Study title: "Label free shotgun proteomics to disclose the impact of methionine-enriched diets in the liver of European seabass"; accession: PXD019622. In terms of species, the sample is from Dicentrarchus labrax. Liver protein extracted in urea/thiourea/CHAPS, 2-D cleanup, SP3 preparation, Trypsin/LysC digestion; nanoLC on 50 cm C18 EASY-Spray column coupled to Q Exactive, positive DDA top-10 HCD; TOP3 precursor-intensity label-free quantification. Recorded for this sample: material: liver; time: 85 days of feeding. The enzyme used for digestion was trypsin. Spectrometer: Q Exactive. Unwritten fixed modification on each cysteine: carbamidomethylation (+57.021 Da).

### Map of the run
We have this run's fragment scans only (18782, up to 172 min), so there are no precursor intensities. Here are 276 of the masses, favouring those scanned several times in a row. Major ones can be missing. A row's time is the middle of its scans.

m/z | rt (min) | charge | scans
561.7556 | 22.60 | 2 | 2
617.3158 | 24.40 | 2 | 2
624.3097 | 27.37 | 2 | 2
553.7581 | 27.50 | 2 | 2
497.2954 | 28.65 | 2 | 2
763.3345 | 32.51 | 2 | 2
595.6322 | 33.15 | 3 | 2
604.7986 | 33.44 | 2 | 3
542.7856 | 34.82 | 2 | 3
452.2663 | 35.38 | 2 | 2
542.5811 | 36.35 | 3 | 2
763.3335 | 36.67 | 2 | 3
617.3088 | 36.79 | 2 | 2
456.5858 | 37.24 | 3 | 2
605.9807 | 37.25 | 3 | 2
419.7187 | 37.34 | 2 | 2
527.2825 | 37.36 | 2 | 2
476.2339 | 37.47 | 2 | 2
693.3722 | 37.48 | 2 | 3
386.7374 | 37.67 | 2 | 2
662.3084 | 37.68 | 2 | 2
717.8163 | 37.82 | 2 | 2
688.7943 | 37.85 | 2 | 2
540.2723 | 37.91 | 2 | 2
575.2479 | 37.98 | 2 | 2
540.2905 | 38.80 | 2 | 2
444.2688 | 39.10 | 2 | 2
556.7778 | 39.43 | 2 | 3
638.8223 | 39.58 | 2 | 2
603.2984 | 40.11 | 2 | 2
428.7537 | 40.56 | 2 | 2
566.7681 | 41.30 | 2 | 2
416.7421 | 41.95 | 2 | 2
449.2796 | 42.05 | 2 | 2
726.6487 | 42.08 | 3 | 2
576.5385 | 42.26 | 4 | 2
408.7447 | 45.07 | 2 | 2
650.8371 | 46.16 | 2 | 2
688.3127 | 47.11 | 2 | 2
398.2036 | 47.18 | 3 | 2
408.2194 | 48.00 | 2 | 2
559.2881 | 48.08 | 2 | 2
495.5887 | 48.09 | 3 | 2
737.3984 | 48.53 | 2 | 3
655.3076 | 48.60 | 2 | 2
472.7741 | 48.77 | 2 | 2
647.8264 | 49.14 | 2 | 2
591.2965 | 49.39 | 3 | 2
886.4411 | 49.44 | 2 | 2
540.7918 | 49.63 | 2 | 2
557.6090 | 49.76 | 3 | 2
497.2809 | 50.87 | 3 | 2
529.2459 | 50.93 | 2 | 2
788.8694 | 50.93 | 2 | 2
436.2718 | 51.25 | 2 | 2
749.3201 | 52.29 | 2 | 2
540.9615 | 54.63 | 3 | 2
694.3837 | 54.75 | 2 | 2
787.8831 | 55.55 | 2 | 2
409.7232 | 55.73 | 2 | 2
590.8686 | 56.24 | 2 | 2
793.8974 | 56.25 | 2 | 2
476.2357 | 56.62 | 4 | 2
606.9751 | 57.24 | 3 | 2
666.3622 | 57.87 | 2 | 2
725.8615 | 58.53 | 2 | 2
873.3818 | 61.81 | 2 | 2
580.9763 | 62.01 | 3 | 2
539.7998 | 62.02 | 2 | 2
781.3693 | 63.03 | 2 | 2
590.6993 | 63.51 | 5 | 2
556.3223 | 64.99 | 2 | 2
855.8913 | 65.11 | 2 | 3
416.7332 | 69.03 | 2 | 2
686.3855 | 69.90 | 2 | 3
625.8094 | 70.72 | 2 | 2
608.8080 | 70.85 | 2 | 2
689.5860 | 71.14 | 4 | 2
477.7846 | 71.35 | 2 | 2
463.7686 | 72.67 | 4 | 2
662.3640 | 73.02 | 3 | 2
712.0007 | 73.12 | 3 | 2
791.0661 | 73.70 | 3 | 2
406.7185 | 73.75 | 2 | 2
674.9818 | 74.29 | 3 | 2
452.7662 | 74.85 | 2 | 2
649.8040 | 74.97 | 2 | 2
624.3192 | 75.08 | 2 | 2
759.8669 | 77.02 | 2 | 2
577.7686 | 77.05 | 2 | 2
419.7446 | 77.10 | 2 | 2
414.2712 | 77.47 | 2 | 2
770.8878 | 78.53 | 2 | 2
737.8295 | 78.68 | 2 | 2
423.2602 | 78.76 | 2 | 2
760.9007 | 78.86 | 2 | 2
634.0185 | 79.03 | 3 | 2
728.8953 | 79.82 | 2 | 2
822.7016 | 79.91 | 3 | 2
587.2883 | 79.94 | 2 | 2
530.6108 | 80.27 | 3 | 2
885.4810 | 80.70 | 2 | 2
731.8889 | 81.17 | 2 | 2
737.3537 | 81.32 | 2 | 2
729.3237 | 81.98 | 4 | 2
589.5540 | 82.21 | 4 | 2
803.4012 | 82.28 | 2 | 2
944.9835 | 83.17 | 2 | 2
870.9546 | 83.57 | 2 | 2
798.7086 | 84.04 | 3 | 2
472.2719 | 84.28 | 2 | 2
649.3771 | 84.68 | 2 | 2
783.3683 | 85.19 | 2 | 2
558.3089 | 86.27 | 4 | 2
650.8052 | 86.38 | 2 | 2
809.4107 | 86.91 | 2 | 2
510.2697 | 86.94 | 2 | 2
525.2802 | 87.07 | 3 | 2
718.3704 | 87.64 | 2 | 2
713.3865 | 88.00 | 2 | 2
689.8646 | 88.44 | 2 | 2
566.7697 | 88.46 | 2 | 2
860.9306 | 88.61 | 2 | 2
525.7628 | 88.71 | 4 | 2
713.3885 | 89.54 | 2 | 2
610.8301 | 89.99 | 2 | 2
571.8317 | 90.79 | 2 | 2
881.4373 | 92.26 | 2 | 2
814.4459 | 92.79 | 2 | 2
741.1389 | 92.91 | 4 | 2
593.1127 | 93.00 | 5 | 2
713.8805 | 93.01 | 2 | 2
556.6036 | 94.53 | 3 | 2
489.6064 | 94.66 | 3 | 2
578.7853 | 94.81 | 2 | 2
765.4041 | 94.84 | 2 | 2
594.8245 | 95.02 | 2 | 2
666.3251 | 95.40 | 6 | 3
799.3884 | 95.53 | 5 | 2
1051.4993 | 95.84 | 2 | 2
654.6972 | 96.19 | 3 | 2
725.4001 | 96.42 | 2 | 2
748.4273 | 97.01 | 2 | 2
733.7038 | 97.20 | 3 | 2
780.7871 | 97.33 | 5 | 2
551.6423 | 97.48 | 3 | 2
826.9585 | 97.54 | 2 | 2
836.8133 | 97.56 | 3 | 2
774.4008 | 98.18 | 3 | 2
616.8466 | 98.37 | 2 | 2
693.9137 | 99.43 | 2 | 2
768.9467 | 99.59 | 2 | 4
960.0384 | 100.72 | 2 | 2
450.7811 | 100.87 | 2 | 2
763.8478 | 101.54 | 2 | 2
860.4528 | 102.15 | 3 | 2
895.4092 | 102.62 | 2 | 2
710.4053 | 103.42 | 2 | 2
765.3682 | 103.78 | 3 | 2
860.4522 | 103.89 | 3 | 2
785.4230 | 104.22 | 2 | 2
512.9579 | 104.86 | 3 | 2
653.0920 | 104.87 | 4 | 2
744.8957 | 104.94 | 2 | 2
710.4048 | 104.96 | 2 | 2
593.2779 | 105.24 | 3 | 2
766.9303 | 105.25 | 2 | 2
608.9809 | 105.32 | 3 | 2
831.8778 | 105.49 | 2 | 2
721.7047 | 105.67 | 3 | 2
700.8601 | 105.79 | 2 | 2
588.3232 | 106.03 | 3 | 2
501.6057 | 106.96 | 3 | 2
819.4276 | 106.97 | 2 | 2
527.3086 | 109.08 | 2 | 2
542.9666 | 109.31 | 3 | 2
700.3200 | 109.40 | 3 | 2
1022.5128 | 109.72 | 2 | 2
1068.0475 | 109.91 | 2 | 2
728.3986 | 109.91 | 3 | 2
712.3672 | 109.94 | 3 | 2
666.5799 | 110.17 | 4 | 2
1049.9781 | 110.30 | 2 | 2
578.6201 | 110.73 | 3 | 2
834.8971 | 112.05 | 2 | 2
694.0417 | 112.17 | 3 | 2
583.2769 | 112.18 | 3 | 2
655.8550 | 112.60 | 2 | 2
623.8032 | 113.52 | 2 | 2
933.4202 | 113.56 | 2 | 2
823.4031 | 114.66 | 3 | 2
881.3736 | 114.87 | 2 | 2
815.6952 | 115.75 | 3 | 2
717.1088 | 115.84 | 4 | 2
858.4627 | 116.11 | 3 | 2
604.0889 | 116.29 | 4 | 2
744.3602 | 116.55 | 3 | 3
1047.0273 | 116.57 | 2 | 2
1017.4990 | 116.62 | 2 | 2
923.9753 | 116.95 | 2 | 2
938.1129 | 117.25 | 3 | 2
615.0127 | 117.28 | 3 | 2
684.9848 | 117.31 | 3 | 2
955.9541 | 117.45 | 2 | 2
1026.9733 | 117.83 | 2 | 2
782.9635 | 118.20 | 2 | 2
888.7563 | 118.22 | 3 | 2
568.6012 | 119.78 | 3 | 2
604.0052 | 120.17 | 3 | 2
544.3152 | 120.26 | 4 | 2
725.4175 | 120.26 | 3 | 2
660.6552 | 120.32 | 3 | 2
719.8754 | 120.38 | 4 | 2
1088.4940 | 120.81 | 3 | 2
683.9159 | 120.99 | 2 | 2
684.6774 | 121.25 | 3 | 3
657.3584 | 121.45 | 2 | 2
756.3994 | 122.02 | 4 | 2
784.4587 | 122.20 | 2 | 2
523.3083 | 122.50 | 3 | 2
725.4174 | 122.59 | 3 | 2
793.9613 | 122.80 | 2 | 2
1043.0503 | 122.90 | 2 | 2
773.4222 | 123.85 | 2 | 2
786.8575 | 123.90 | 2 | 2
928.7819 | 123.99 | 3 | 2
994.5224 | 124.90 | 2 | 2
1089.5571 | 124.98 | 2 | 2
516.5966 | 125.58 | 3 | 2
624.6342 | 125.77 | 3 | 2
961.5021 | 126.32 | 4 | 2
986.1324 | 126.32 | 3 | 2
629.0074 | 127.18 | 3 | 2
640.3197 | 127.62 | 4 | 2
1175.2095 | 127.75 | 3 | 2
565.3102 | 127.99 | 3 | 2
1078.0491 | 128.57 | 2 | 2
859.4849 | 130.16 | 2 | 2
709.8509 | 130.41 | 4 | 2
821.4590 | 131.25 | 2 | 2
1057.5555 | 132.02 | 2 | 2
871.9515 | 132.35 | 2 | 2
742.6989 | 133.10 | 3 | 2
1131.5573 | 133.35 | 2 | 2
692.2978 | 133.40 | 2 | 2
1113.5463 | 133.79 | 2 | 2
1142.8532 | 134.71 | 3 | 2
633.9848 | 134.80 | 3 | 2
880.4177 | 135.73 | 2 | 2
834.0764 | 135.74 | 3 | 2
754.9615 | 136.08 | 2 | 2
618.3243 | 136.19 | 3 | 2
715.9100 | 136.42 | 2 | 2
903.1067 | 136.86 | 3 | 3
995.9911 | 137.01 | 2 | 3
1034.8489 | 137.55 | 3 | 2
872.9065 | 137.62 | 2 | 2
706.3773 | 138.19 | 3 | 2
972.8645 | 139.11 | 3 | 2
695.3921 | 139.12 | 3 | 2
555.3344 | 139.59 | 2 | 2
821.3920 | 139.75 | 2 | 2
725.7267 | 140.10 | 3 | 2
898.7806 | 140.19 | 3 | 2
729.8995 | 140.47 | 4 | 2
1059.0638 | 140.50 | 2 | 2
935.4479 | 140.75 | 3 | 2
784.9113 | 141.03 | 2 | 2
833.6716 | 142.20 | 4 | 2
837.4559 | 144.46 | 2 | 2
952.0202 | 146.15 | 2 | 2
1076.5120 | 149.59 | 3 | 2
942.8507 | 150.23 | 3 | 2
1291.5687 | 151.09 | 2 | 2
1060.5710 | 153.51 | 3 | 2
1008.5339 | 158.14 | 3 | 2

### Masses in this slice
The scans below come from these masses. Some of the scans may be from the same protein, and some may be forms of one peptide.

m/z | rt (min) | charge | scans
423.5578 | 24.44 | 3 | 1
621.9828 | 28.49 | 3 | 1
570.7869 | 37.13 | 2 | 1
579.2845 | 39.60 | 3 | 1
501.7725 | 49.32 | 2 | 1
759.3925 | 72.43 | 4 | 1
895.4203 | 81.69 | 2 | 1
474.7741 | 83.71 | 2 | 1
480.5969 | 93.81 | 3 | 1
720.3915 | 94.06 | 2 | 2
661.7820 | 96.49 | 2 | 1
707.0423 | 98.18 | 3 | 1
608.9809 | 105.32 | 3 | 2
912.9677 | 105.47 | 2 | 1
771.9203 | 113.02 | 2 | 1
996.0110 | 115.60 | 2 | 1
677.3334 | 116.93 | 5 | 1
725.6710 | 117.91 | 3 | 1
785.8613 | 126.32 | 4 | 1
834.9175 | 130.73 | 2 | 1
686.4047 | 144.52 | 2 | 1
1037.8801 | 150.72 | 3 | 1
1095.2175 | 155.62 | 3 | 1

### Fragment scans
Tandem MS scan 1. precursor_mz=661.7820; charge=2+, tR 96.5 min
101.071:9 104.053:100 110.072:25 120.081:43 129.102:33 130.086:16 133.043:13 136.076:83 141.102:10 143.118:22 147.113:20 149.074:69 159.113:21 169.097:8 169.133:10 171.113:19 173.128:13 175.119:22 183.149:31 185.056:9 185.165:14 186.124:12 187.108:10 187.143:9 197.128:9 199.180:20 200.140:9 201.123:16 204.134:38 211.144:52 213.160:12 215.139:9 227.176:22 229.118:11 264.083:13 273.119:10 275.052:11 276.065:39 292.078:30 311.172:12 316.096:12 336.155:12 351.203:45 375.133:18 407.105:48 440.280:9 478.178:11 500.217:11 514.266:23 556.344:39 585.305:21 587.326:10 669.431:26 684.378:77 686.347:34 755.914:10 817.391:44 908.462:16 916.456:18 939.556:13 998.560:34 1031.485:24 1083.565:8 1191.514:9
Fragment assignments: immonium M = 104.053, immonium F = 120.081, y1-18 = 129.102, y1-17 = 130.086, immonium C(cam) = 133.043, immonium Y = 136.076, y1 = 147.113, y2-18 = 186.124, y2-17 = 187.108, y2 = 204.134, a2 = 264.083, CD internal = 276.065, b2 = 292.078, TAY internal = 336.155, y3 = 351.203, CDV internal = 375.133, b3 = 407.105, y4 = 514.266, y5 = 585.305, y6 = 686.347, y7 = 817.391, y8 = 916.456, y9 = 1031.485, y10 = 1191.514
Best candidate: MCDVMTAYFGK (0.99)
Protein: MHD domain-containing protein (LOC127373233, A0A8C4EFJ3)

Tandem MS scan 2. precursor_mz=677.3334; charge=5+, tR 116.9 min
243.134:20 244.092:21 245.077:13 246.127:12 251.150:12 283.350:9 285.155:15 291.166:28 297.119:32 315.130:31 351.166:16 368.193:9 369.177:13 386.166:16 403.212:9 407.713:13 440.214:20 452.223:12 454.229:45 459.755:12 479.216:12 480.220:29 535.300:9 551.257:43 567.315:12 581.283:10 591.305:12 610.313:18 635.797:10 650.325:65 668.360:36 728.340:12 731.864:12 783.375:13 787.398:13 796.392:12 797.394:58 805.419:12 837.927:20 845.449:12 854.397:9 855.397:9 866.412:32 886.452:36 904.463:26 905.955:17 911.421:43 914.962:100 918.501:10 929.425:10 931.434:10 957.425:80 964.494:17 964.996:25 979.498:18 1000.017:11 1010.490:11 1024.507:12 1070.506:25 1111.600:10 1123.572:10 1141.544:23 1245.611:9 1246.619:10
Fragment assignments: EN internal = 244.092, LH internal = 251.150, NAV internal = 285.155, y3 = 291.166, AEN-18 internal = 297.119, AEN internal = 315.130, AENA internal = 386.166, y7^2+ = 403.212, a4 = 452.223, y4 = 454.229, y8^2+ = 459.755, b8^2+ = 479.216, b4 = 480.220, b5 = 551.257, y5 = 567.315, y16^3+ = 591.305, y17^3+ = 610.313, b11^2+ = 635.797, b6 = 650.325, y6 = 668.360, b13^2+ = 728.340, y14^2+ = 787.398, b7 = 797.394, y7 = 805.419, y15^2+ = 837.927, y16^2+ = 886.452, y17-18^2+ = 905.955, y17^2+ = 914.962, y8 = 918.501, a8 = 929.425, b8 = 957.425, y18^2+ = 964.494, y18^2+ isotope = 964.996, y19^2+ = 1000.017, b9 = 1070.506, b10 = 1141.544, y11 = 1245.611, y11 isotope = 1246.619
Best candidate: DNLHAVFCLAENAVGPTATRPDDIHTLYSGK (0.99)
Protein: Aminopeptidase like 1 (A0A8P4G9P6)

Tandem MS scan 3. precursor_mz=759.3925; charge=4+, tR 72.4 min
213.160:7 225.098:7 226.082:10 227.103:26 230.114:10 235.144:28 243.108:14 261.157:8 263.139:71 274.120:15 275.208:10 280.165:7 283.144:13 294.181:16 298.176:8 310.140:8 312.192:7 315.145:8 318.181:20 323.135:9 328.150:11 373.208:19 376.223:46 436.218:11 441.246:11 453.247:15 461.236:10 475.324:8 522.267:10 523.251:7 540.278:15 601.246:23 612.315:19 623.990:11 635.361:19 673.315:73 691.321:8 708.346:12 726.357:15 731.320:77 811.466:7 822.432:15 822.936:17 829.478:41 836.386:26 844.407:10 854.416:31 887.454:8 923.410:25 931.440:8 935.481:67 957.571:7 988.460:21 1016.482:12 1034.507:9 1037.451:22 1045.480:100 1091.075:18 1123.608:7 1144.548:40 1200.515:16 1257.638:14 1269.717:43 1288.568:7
Fragment assignments: b2-18 = 225.098, b2-17 = 226.082, b2 = 243.108, y2 = 275.208, PLS-18 internal = 280.165, PTL-18 internal = 294.181, PLS internal = 298.176, PET-18 internal = 310.140, PTL internal = 312.192, b3-17 = 323.135, PET internal = 328.150, b4-17 = 436.218, PSQK internal = 441.246, b4 = 453.247, y4 = 475.324, b5-18 = 522.267, b5-17 = 523.251, b5 = 540.278, PETSGE internal = 601.246, PLSWQ internal = 612.315, y17^3+ = 623.990, y11^2+ = 635.361, b6-18 = 708.346, b6 = 726.357, y7-18 = 811.466, y15^2+ = 822.432, y15^2+ isotope = 822.936, y7 = 829.478, b7 = 854.416, y17^2+ = 935.481, y8 = 957.571, b9-18 = 1034.507, y20^2+ = 1091.075, y11 = 1269.717
Best candidate: QNPLSWQPTLPETSGEPSQKPQESLKK (0.90)
Protein: Signal peptidase complex subunit 1 (A0A8C4HII9)

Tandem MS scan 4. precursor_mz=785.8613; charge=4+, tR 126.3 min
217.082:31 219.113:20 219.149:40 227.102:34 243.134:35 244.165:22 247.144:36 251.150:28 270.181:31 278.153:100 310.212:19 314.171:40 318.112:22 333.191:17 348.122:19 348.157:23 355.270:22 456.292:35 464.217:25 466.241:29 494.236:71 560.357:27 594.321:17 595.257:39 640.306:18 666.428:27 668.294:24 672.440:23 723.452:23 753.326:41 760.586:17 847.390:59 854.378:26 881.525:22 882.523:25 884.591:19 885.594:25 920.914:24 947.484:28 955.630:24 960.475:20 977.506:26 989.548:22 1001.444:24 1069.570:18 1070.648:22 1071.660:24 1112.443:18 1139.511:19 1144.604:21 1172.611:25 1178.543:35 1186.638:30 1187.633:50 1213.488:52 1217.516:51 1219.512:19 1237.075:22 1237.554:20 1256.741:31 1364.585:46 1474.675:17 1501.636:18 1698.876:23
Fragment assignments: y2 = 278.153, PLV internal = 310.212, MAD internal = 318.112, y4 = 464.217, y5 = 595.257, a7 = 640.306, b7 = 668.294, y7 = 753.326, y8 = 854.378, y16^2+ = 920.914, b10 = 977.506, y9 = 1001.444, y11 = 1217.516, y21^2+ = 1237.075, y12 = 1364.585, y26-18^2+ = 1474.675, y13 = 1501.636
Best candidate: SSGDLAHPLVYCPELHFSEFTSAMADMK (0.90)
Protein: Aminopeptidase like 1 (A0A8P4G9P6)

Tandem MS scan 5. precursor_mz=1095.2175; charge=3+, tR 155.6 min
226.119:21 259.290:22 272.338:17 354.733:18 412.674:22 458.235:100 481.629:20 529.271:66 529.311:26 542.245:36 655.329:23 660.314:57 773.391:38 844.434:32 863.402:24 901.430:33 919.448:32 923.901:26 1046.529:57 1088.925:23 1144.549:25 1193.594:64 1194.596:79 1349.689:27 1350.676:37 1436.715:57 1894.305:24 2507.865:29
Fragment assignments: PQ internal = 226.119, y4 = 458.235, y5 = 529.271, b5 = 542.245, b6 = 655.329, y6 = 660.314, y7 = 773.391, y8 = 844.434, b8-18 = 901.430, b8 = 919.448, y10 = 1046.529, b10 = 1144.549, y11 = 1193.594, y11 isotope = 1194.596, y13 = 1349.689, y14 = 1436.715
Best candidate: TPDDILTYPQLFAAGMLSGVFTTAIMAPGER (0.90)
Protein: Mitochondrial carnitine/acylcarnitine carrier protein (A0A8C4ERX5)

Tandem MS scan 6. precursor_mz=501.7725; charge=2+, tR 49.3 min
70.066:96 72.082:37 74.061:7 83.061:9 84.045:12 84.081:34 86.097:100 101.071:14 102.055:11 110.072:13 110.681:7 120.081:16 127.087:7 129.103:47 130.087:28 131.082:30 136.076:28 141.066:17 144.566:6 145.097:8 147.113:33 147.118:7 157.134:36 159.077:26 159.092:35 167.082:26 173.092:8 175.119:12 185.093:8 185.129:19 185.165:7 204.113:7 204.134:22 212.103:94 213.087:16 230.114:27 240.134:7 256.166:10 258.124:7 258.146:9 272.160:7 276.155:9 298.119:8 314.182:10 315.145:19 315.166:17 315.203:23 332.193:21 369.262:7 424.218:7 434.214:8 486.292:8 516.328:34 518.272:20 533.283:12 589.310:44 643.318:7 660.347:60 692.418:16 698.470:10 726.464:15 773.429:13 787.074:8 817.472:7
Fragment assignments: nothing assigned
Best candidate: none found

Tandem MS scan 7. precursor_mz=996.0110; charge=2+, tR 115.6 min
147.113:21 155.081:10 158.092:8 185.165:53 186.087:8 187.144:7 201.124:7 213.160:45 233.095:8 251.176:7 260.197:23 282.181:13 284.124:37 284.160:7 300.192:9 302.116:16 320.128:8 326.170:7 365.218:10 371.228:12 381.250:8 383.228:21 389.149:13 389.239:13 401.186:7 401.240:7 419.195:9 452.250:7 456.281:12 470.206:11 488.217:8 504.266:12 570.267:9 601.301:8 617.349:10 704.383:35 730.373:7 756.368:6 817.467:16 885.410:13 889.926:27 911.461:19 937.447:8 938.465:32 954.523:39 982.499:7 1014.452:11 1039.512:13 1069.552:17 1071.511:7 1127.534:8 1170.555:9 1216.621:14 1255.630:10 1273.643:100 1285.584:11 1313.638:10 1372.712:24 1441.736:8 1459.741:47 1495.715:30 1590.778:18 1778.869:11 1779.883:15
Fragment assignments: y1 = 147.113, a2 = 185.165, LS internal = 201.124, b2 = 213.160, TM internal = 233.095, y2 = 260.197, b3-18 = 282.181, b3 = 300.192, STM-18 internal = 302.116, STM internal = 320.128, y3-18 = 371.228, b4-18 = 383.228, y3 = 389.239, b4 = 401.240, TMSV internal = 419.195, y4 = 504.266, b6-18 = 601.301, y5 = 617.349, y6 = 704.383, y13^2+ = 730.373, y7 = 817.467, y8 = 954.523, y9 = 1069.552, y10 = 1216.621, y11-18 = 1255.630, y11 = 1273.643, y12 = 1372.712, y13-18 = 1441.736, y13 = 1459.741, y14 = 1590.778, y16 = 1778.869, y16 isotope = 1779.883
Best candidate: VLSTMSVGFDHLSLDELK (0.99)
Protein: Glyoxylate reductase/hydroxypyruvate reductase (grhprb, A0A8C4IWT2)

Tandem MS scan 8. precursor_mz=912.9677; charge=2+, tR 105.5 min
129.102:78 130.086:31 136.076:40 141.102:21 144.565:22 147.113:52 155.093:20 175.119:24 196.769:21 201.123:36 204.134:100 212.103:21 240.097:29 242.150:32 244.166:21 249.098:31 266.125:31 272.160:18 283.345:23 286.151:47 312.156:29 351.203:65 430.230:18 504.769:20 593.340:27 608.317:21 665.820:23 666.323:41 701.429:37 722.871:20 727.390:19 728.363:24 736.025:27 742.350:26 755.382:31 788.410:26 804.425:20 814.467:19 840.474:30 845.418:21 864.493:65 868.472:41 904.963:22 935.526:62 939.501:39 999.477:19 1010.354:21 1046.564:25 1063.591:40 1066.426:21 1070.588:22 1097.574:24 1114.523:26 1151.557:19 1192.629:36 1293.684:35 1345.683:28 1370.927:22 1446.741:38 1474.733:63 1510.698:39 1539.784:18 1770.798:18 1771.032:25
Fragment assignments: y1-18 = 129.102, y1-17 = 130.086, y1 = 147.113, y2 = 204.134, IAS internal = 272.160, b2 = 286.151, y3 = 351.203, b9-18^2+ = 504.769, b5 = 608.317, a6 = 727.390, y6 = 728.363, b6 = 755.382, a7 = 840.474, b7 = 868.472, b8 = 939.501, b10 = 1097.574, b12 = 1345.683, a13 = 1446.741, b13 = 1474.733, y14 = 1539.784
Best candidate: REPPQFIASAFTEFGK (0.99)
Protein: Allantoate amidinohydrolase (allc, A0A8C4F4K5)

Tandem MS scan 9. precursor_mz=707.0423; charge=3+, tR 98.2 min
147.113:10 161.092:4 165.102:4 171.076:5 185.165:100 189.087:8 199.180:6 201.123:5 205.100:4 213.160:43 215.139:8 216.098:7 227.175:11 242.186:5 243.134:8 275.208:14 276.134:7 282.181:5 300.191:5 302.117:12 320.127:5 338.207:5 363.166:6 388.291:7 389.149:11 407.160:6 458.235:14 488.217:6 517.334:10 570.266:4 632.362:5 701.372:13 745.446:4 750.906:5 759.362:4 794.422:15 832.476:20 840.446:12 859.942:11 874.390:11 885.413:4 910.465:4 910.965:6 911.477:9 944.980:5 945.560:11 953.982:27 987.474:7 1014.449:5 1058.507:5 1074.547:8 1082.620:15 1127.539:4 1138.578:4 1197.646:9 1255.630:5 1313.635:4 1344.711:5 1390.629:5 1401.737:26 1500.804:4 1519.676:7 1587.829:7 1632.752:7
Against scan 7, this peptide measures about 128.10 Da heavier. The peaks in common include that scan's b2, b3 and y1. Moved by the same mass: scan 7's y2 to 388.291 (y3 here), y3 to 517.334 (y4 here), y4 to 632.362 (y5 here), y5 to 745.446 (y6 here), y6 to 832.476 (y7 here).
Fragment assignments: y1 = 147.113, ST-28 internal = 161.092, ST-18 internal = 171.076, a2 = 185.165, ST internal = 189.087, LS internal = 201.123, b2 = 213.160, EL-28 internal = 215.139, LK internal = 242.186, EL internal = 243.134, y2 = 275.208, b3-18 = 282.181, b3 = 300.191, STM-18 internal = 302.117, STM internal = 320.127, y3 = 388.291, STMS internal = 407.160, y4 = 517.334, y5 = 632.362, y12^2+ = 701.372, y6 = 745.446, y13^2+ = 750.906, y14^2+ = 794.422, y7 = 832.476, y15^2+ = 859.942, y16^2+ = 910.465, y16^2+ isotope = 910.965, y17-18^2+ = 944.980, y8 = 945.560, y17^2+ = 953.982, y9 = 1082.620, y10 = 1197.646, y11 = 1344.711, y12 = 1401.737, y13 = 1500.804, y14 = 1587.829
Best candidate: VLSTMSVGFDHLSLDELKK (0.99)
Protein: Glyoxylate reductase/hydroxypyruvate reductase (grhprb, A0A8C4IWT2)

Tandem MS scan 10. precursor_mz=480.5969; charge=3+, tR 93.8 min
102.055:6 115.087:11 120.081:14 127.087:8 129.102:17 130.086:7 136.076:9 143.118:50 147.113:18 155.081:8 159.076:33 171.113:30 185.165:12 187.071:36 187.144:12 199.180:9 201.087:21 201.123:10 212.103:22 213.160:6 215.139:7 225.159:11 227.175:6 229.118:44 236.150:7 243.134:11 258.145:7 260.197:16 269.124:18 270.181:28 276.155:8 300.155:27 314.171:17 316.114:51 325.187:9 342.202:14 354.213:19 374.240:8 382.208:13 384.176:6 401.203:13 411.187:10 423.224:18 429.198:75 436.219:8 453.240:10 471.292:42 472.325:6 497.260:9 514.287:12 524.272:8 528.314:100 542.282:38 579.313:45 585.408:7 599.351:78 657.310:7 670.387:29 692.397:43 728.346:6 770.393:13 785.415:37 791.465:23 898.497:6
Fragment assignments: immonium E = 102.055, GP-28 internal = 127.087, y1-18 = 129.102, y1-17 = 130.086, y1 = 147.113, GP internal = 155.081, DA-28 internal = 159.076, DA internal = 187.071, LL-28 internal = 199.180, AE internal = 201.087, a2 = 201.123, PN internal = 212.103, EL-28 internal = 215.139, LL internal = 227.175, b2 = 229.118, y4^2+ = 236.150, EL internal = 243.134, y2 = 260.197, GPN internal = 269.124, b3 = 300.155, AEL internal = 314.171, DAE internal = 316.114, PNL internal = 325.187, LLD internal = 342.202, y3 = 374.240, GPNL internal = 382.208, a4 = 401.203, b4-18 = 411.187, b4 = 429.198, y4 = 471.292, a5 = 514.287, b5-18 = 524.272, y5 = 528.314, b5 = 542.282, y6 = 599.351, y7 = 670.387, b7 = 770.393, y8 = 785.415, y9 = 898.497
Best candidate: IDAELLDAAGPNLK (0.99)
Protein: Glyoxylate reductase/hydroxypyruvate reductase (grhprb, A0A8C4IWT2)
Probable co-eluting peptide: GLVLGVFEK (2+), giving b2 = 171.113, b3 = 270.181, y2 = 276.155, y3 = 423.224, y5 = 579.313, y6 = 692.397, y7 = 791.465

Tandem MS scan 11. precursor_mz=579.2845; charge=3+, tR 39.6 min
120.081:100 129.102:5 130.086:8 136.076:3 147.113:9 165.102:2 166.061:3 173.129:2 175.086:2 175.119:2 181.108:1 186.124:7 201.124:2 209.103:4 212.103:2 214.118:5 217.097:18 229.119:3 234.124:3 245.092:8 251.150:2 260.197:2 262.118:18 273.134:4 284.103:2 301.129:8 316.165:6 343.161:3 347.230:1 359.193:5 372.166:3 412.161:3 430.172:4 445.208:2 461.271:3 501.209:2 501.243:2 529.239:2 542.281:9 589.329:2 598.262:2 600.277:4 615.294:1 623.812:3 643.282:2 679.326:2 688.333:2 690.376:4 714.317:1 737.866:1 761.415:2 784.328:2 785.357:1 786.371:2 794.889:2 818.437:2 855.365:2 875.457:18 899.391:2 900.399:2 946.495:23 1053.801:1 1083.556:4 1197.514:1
Fragment assignments: immonium F = 120.081, y1-18 = 129.102, y1-17 = 130.086, immonium Y = 136.076, y1 = 147.113, SI-28 internal = 173.129, HA-28 internal = 181.108, NV-28 internal = 186.124, SI internal = 201.124, HA internal = 209.103, NV internal = 214.118, VE internal = 229.119, a2 = 234.124, b2-17 = 245.092, y2 = 260.197, b2 = 262.118, YH-28 internal = 273.134, YH internal = 301.129, NVE internal = 343.161, y3 = 347.230, YHA internal = 372.166, EYH-18 internal = 412.161, EYH internal = 430.172, y4 = 461.271, EYHA internal = 501.209, VEYH internal = 529.239, y11^2+ = 542.281, y5 = 589.329, y12-17^2+ = 615.294, y12^2+ = 623.812, y13-18^2+ = 679.326, y13^2+ = 688.333, y6 = 690.376, y14^2+ = 737.866, y7 = 761.415, b15-18^2+ = 786.371, y15^2+ = 794.889, y8 = 818.437, y9 = 875.457, b8-18 = 900.399, y10 = 946.495, y11 = 1083.556
Best candidate: FNVEYHAGGATQNSIK (0.99)
Protein: Adenosine kinase (A0A8C4DC40)

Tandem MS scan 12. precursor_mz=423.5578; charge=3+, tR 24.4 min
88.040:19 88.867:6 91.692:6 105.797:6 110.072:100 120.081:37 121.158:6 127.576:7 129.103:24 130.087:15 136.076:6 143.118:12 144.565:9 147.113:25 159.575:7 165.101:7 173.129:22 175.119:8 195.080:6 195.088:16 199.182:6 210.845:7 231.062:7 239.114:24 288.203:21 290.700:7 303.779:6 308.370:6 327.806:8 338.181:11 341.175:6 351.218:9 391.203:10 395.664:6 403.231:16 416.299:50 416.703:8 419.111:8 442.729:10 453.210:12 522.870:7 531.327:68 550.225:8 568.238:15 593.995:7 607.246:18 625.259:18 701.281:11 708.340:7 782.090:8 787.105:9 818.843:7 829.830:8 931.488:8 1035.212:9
Fragment assignments: immonium D = 88.040, immonium H = 110.072, y1-18 = 129.103, y1-17 = 130.087, y1 = 147.113, DD internal = 231.062, b2 = 239.114, b3 = 338.181, y6^2+ = 351.218, y3 = 416.299, b4 = 453.210, y4 = 531.327, b5-18 = 550.225, b5 = 568.238, b6-18 = 607.246, b6 = 625.259, y8 = 931.488
Best candidate: HTVDDGLDLRK (0.99)
Protein: TATA-binding protein interacting (TIP20) domain-containing protein (cand1, A0A8C4HK43)

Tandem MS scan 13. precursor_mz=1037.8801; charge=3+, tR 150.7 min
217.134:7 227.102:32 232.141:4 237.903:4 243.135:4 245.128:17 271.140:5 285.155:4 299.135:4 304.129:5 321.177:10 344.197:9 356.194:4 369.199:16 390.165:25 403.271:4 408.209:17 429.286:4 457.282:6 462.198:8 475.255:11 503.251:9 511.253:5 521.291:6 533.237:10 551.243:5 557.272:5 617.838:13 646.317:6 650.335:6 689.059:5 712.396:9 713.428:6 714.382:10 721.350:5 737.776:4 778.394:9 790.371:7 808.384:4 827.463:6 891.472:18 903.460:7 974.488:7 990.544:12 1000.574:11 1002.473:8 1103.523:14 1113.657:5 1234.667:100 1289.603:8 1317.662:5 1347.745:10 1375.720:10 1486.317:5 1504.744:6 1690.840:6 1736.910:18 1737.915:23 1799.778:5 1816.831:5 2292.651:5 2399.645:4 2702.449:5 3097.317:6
Fragment assignments: PF-28 internal = 217.134, PE internal = 227.102, EI internal = 243.135, PF internal = 245.128, VGN internal = 271.140, GNL internal = 285.155, b4-18 = 299.135, y3 = 321.177, PFV internal = 344.197, PEY internal = 390.165, y4 = 408.209, LPFV internal = 457.282, b5-18 = 462.198, LPEY internal = 503.251, y5 = 521.291, b6-18 = 533.237, b6 = 551.243, y11^2+ = 617.838, b7-18 = 646.317, y6 = 650.335, PFVLQE internal = 714.382, b8 = 721.350, y7 = 778.394, b9-18 = 790.371, b9 = 808.384, y8 = 891.472, b10-18 = 903.460, b11-18 = 974.488, y9 = 990.544, y11 = 1234.667, y12 = 1347.745, b15 = 1375.720, y15 = 1736.910, y15 isotope = 1737.915
Best candidate: SAASYALGSIAVGNLPEYLPFVLQEISSSK (0.90)
Protein: TATA-binding protein interacting (TIP20) domain-containing protein (cand1, A0A8C4HK43)

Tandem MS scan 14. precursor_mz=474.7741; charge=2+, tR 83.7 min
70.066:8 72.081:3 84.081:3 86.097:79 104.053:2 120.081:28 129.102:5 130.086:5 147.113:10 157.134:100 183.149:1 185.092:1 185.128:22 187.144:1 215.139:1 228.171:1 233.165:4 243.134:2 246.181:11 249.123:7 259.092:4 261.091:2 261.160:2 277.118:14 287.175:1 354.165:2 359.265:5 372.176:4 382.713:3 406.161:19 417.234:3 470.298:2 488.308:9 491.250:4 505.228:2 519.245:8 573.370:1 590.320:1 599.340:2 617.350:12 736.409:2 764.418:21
Fragment assignments: immonium V = 72.081, immonium K-17 = 84.081, immonium L/I = 86.097, immonium F = 120.081, y1-18 = 129.102, y1-17 = 130.086, y1 = 147.113, a2 = 157.134, b2 = 185.128, EI-28 internal = 215.139, y2-18 = 228.171, LF-28 internal = 233.165, EI internal = 243.134, y2 = 246.181, FE-28 internal = 249.123, EE internal = 259.092, LF internal = 261.160, FE internal = 277.118, EEI-18 internal = 354.165, y3 = 359.265, EEI internal = 372.176, y6^2+ = 382.713, FEE internal = 406.161, y4-18 = 470.298, y4 = 488.308, LFEE internal = 519.245, y5-18 = 599.340, y5 = 617.350, y6 = 764.418
Best candidate: ALFEEIVK (0.99)
Protein: Adenosine kinase (A0A8C4DC40)

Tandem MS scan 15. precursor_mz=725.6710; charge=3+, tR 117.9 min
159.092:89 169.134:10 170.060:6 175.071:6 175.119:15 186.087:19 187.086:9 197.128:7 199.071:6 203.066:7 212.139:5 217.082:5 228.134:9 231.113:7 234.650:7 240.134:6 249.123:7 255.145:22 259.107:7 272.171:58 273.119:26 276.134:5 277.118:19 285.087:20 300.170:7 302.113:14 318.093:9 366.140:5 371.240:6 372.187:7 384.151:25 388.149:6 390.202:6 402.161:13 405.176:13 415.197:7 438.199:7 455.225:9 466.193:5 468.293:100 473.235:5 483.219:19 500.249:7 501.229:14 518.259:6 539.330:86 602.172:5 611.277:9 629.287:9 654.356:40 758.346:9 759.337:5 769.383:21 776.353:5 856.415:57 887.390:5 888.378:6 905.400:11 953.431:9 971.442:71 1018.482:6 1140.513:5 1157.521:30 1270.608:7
Fragment assignments: immonium W = 159.092, PV-28 internal = 169.134, DS-28 internal = 175.071, y1 = 175.119, GQ internal = 186.087, PV internal = 197.128, b2-18 = 199.071, DS internal = 203.066, b2 = 217.082, QV internal = 228.134, y4^2+ = 234.650, FE-28 internal = 249.123, y2-17 = 255.145, FE-18 internal = 259.107, y2 = 272.171, SGQ internal = 273.119, QF internal = 276.134, FE internal = 277.118, LW internal = 300.170, WD internal = 302.113, DSD internal = 318.093, y3 = 371.240, SGQV internal = 372.187, b4-18 = 384.151, FEL internal = 390.202, b4 = 402.161, QFE internal = 405.176, LWD internal = 415.197, y4 = 468.293, a5 = 473.235, b5-18 = 483.219, b5 = 501.229, QFEL internal = 518.259, y5 = 539.330, b6-18 = 611.277, b6 = 629.287, y6 = 654.356, b7-18 = 758.346, b7-17 = 759.337, y7 = 769.383, b7 = 776.353, y8 = 856.415, b8-18 = 887.390, b8-17 = 888.378, b8 = 905.400, y9-18 = 953.431, y9 = 971.442, b9 = 1018.482, y10 = 1157.521, y11 = 1270.608
Best candidate: ESGQVQFELWDSDDAPVPR (0.99)
Protein: Glyoxylate reductase/hydroxypyruvate reductase (grhprb, A0A8C4IWT2)

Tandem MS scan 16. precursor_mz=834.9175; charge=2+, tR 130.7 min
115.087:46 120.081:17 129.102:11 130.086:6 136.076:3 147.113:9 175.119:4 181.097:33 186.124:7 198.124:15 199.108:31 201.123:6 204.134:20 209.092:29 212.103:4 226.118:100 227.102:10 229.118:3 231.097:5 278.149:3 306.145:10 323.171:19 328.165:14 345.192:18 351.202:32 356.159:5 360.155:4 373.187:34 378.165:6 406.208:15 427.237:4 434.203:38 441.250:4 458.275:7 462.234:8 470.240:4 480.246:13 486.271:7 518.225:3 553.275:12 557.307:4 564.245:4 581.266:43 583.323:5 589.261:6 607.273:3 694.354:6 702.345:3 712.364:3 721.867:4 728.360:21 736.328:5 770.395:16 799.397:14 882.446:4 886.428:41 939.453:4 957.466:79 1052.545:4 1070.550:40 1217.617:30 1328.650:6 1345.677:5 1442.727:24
Compared with scan 8, this peptide measures about 156.10 Da lighter. Shared peaks include that scan's y1, y2, y3 and y6. Shifted by that mass: scan 8's b7 to 712.364 (b6 here).
Fragment assignments: immonium F = 120.081, y1-18 = 129.102, y1-17 = 130.086, y1 = 147.113, y2-18 = 186.124, PQ-28 internal = 198.124, a2 = 199.108, y2 = 204.134, b2-18 = 209.092, PQ internal = 226.118, b2 = 227.102, TE internal = 231.097, b3-18 = 306.145, PPQ internal = 323.171, y3 = 351.202, FTE-18 internal = 360.155, PQF internal = 373.187, FTE internal = 378.165, b4-18 = 434.203, y4-18 = 462.234, PPQF internal = 470.240, y4 = 480.246, PQFI internal = 486.271, PQFIA internal = 557.307, b5-18 = 581.266, PPQFI internal = 583.323, b6-18 = 694.354, b6 = 712.364, y13^2+ = 721.867, y6 = 728.360, y14^2+ = 770.395, y7 = 799.397, y8 = 886.428, y9-18 = 939.453, y9 = 957.466, y10-18 = 1052.545, y10 = 1070.550, y11 = 1217.617, y12-17 = 1328.650, y12 = 1345.677, y13 = 1442.727
Best candidate: EPPQFIASAFTEFGK (0.99)
Protein: Allantoate amidinohydrolase (allc, A0A8C4F4K5)

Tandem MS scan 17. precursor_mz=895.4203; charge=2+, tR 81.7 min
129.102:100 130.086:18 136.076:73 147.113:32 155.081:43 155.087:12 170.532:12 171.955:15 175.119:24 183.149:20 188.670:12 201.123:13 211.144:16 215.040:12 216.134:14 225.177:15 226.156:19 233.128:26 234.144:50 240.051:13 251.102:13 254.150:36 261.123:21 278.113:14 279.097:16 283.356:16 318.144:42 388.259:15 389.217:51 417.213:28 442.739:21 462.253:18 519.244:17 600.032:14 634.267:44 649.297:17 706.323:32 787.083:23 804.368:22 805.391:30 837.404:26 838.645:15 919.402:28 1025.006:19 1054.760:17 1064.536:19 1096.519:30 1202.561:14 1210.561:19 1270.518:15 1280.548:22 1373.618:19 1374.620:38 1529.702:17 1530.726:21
Fragment assignments: y1-18 = 129.102, y1-17 = 130.086, immonium Y = 136.076, y1 = 147.113, y2-18 = 216.134, a2 = 233.128, y2 = 234.144, PGV internal = 254.150, b2 = 261.123, b3 = 318.144, a4 = 389.217, b4 = 417.213, y4 = 462.253, y6 = 706.323, y7 = 805.391, y9 = 1096.519, y10 = 1210.561, y11 = 1373.618, y13 = 1529.702
Best candidate: YPGVYNYQVEDDISK (0.99)
Protein: NEDD8-activating enzyme E1 regulatory subunit (nae1, A0A8C4ICK4)

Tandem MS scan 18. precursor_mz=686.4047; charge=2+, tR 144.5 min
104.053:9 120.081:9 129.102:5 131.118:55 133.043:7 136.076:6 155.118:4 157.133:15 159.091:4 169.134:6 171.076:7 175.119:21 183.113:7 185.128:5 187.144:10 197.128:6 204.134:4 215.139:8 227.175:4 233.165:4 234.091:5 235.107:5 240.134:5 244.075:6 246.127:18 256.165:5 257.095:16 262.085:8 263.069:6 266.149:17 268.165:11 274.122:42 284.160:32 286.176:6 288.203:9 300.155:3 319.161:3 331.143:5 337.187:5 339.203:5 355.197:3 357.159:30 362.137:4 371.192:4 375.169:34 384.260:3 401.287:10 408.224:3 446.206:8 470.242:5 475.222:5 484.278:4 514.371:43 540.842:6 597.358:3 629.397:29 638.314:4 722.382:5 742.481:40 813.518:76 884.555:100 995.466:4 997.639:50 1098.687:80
Fragment assignments: immonium C(cam) = 133.043, LA-28 internal = 157.133, y1 = 175.119, LA internal = 185.128, TL-28 internal = 187.144, TL-18 internal = 197.128, TL internal = 215.139, IL internal = 227.175, CT-28 internal = 234.091, CT-18 internal = 244.075, a2 = 246.127, LAA internal = 256.165, CT internal = 262.085, TLA-18 internal = 268.165, b2 = 274.122, TLA internal = 286.176, y2 = 288.203, ALD internal = 300.155, b3-18 = 357.159, AALD internal = 371.192, b3 = 375.169, y3-17 = 384.260, y3 = 401.287, CTLA internal = 446.206, b4-18 = 470.242, y4 = 514.371, y10-18^2+ = 540.842, y5 = 629.397, y6 = 742.481, y7 = 813.518, y8 = 884.555, y9 = 997.639, y10 = 1098.687
Best candidate: LCTLAALDILLR (0.99)
Protein: TATA-binding protein interacting (TIP20) domain-containing protein (cand1, A0A8C4HK43)

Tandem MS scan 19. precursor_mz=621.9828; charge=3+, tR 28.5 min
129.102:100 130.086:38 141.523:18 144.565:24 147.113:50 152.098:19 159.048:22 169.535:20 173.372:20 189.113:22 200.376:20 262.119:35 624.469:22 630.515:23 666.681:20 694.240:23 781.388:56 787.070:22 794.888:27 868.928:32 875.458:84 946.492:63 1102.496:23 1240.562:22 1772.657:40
Against scan 11, this peptide measures about 128.09 Da heavier. The peaks in common include scan 11's y1, y9, y10 and y15^2+.
Fragment assignments: y1-18 = 129.102, y1-17 = 130.086, y1 = 147.113, b6 = 781.388, y15^2+ = 794.888, y9 = 875.458, y10 = 946.492
Best candidate: KFNVEYHAGGATQNSIK (0.90)
Protein: Adenosine kinase (A0A8C4DC40)

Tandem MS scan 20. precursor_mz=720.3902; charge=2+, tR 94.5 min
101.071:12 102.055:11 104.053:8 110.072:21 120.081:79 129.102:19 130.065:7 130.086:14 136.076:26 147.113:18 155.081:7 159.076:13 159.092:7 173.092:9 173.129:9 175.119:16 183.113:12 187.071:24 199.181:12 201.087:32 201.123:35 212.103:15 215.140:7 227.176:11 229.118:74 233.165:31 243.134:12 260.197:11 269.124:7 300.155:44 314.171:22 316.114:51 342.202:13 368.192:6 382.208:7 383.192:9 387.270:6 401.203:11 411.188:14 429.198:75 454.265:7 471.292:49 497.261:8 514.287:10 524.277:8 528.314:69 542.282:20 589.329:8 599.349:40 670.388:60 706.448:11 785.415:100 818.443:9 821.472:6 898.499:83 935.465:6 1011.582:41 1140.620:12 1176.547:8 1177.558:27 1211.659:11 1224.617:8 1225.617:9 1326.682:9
Same neutral mass as scan 10, at another charge. Recurring here: scan 10's y1, y2, y4, y5, y6, y7, y8 and y9.
Fragment assignments: immonium E = 102.055, y1-18 = 129.102, y1-17 = 130.086, y1 = 147.113, GP internal = 155.081, DA-28 internal = 159.076, AE-28 internal = 173.092, DA internal = 187.071, LL-28 internal = 199.181, AE internal = 201.087, a2 = 201.123, PN internal = 212.103, EL-28 internal = 215.140, LL internal = 227.176, b2 = 229.118, EL internal = 243.134, y2 = 260.197, GPN internal = 269.124, b3 = 300.155, AEL internal = 314.171, DAE internal = 316.114, LLD internal = 342.202, GPNL internal = 382.208, a4 = 401.203, b4-18 = 411.188, b4 = 429.198, y4-17 = 454.265, y4 = 471.292, a5 = 514.287, b5-18 = 524.277, y5 = 528.314, b5 = 542.282, y6 = 599.349, y7 = 670.388, y8 = 785.415, y9 = 898.499, y10 = 1011.582, y11 = 1140.620, y12 = 1211.659, y13 = 1326.682
Best candidate: IDAELLDAAGPNLK (0.99)
Protein: Glyoxylate reductase/hydroxypyruvate reductase (grhprb, A0A8C4IWT2)

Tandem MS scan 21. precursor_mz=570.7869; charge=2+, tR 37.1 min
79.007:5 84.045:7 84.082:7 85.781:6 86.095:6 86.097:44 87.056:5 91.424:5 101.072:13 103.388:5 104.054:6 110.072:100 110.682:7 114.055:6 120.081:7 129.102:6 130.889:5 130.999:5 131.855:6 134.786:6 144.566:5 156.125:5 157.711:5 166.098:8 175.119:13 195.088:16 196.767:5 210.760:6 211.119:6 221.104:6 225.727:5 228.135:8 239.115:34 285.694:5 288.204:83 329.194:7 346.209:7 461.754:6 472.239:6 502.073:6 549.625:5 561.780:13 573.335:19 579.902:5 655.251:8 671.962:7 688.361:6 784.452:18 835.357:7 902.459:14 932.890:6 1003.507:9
Fragment assignments: immonium L/I = 86.097, immonium H = 110.072, y1 = 175.119, a2 = 211.119, b2-18 = 221.104, b2 = 239.115, y2 = 288.204, precursor-18^2+ = 561.780, y5 = 573.335, y6 = 688.361, b8-18 = 835.357, y8 = 902.459, y9 = 1003.507
Best candidate: HTVDDGLDLR (0.99)
Protein: TATA-binding protein interacting (TIP20) domain-containing protein (cand1, A0A8C4HK43)

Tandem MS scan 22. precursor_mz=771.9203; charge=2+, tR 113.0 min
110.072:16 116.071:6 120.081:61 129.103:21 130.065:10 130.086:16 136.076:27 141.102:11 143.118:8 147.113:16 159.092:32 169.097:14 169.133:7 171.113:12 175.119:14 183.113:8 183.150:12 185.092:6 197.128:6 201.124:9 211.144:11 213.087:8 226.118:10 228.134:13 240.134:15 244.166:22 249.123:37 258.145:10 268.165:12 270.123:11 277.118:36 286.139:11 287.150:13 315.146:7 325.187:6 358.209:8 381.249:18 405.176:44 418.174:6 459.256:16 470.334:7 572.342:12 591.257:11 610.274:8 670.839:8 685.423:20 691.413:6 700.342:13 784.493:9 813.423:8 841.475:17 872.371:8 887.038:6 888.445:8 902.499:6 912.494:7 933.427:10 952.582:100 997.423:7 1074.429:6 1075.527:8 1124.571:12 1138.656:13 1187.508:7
Fragment assignments: immonium F = 120.081, y1-18 = 129.103, y1-17 = 130.086, PA-28 internal = 141.102, y1 = 147.113, immonium W = 159.092, PA internal = 169.097, y2 = 244.166, a2 = 249.123, PAV internal = 268.165, b2 = 277.118, QW-28 internal = 287.150, QW internal = 315.146, y3 = 358.209, PAVL internal = 381.249, b3 = 405.176, y4 = 459.256, y5 = 572.342, b4 = 591.257, y6 = 685.423, y7 = 784.493, y9 = 952.582, y10 = 1138.656
Best candidate: FEQWPAVLITNPK (0.99)
Protein: Transmembrane protein 62 (A0A8P4GDY0)
Probable co-eluting peptide: AVSVLSDFDFCQR (2+), giving b2 = 171.113, y1 = 175.119, b3 = 258.145, y4 = 610.274, y6 = 872.371, y8 = 1074.429, y9 = 1187.508

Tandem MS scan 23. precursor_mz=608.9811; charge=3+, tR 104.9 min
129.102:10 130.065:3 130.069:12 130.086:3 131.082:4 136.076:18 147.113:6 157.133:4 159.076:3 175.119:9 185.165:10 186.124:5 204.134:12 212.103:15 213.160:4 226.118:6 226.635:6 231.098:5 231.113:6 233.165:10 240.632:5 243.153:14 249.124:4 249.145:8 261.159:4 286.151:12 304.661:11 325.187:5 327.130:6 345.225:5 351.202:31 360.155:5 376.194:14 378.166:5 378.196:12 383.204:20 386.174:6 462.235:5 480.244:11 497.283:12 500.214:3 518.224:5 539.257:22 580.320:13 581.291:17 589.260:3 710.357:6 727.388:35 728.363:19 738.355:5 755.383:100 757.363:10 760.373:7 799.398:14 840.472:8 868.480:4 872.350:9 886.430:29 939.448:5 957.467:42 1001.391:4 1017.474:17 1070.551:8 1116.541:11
Same neutral mass as scan 8, at another charge. Shared peaks include scan 8's b2, b6, y1, y2, y3 and y6.
Fragment assignments: y1-18 = 129.102, y1-17 = 130.086, AS-28 internal = 131.082, y1 = 147.113, AS internal = 159.076, y2-18 = 186.124, y2 = 204.134, PQ internal = 226.118, TE internal = 231.098, FT-18 internal = 231.113, FI-28 internal = 233.165, b4^2+ = 240.632, FT internal = 249.124, FI internal = 261.159, b2 = 286.151, b5^2+ = 304.661, y3 = 351.202, FTE-18 internal = 360.155, FTE internal = 378.166, b6^2+ = 378.196, b3 = 383.204, y4-18 = 462.235, y4 = 480.244, y5 = 581.291, y6-18 = 710.357, a6 = 727.388, y6 = 728.363, b6-17 = 738.355, b6 = 755.383, y7 = 799.398, y8 = 886.430, y9-18 = 939.448, y9 = 957.467, y10 = 1070.551
Best candidate: REPPQFIASAFTEFGK (0.99)
Protein: Allantoate amidinohydrolase (allc, A0A8C4F4K5)

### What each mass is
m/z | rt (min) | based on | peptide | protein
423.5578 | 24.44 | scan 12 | HTVDDGLDLRK | cand1
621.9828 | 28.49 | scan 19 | KFNVEYHAGGATQNSIK | Adenosine kinase (A0A8C4DC40)
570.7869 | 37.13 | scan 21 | HTVDDGLDLR | cand1
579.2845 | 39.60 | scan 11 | FNVEYHAGGATQNSIK | Adenosine kinase (A0A8C4DC40)
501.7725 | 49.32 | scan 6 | no label | -
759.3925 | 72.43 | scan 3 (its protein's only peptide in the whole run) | QNPLSWQPTLPETSGEPSQKPQESLKK | Signal peptidase complex subunit 1 (A0A8C4HII9) (rests on one peptide)
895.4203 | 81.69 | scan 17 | YPGVYNYQVEDDISK | nae1
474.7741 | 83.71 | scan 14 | ALFEEIVK | Adenosine kinase (A0A8C4DC40)
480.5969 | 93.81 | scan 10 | IDAELLDAAGPNLK | grhprb
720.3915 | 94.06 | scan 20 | IDAELLDAAGPNLK | grhprb
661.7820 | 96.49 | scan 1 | MCDVMTAYFGK | MHD domain-containing protein (A0A8C4EFJ3)
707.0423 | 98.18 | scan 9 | VLSTMSVGFDHLSLDELKK | grhprb
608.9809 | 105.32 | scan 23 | REPPQFIASAFTEFGK | allc
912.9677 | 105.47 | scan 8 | REPPQFIASAFTEFGK | allc
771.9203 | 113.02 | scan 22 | FEQWPAVLITNPK | Transmembrane protein 62 (A0A8P4GDY0)
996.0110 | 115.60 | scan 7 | VLSTMSVGFDHLSLDELK | grhprb
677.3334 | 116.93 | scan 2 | DNLHAVFCLAENAVGPTATRPDDIHTLYSGK | Aminopeptidase like 1 (A0A8P4G9P6)
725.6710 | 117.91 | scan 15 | ESGQVQFELWDSDDAPVPR | grhprb
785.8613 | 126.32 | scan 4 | SSGDLAHPLVYCPELHFSEFTSAMADMK | Aminopeptidase like 1 (A0A8P4G9P6)
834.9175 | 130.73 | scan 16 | EPPQFIASAFTEFGK | allc
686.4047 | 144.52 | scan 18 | LCTLAALDILLR | cand1
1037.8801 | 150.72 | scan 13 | SAASYALGSIAVGNLPEYLPFVLQEISSSK | cand1
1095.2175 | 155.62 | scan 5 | TPDDILTYPQLFAAGMLSGVFTTAIMAPGER | Mitochondrial carnitine/acylcarnitine carrier protein (A0A8C4ERX5)

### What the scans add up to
- Scans 2 and 4: 2 peptides of Aminopeptidase like 1 (A0A8P4G9P6). These scans cover residues 307-337 and 406-433 of its 526 residues.
- Scans 7, 9, 10, 15 and 20: 4 peptides of Glyoxylate reductase/hydroxypyruvate reductase (grhprb, A0A8C4IWT2). These scans cover residues 55-73 and 94-126 of its 359 residues.
- Scans 8, 16 and 23: 2 peptides of Allantoate amidinohydrolase (allc, A0A8C4F4K5). These scans cover residues 41-56 of its 400 residues.
- Scans 11, 14 and 19: 3 peptides of Adenosine kinase (A0A8C4DC40). These scans cover residues 84-108 of its 382 residues.
- Scans 12, 13, 18 and 21: 4 peptides of TATA-binding protein interacting (TIP20) domain-containing protein (cand1, A0A8C4HK43). These scans cover residues 672-683, 879-908 and 1077-1087 of its 1234 residues.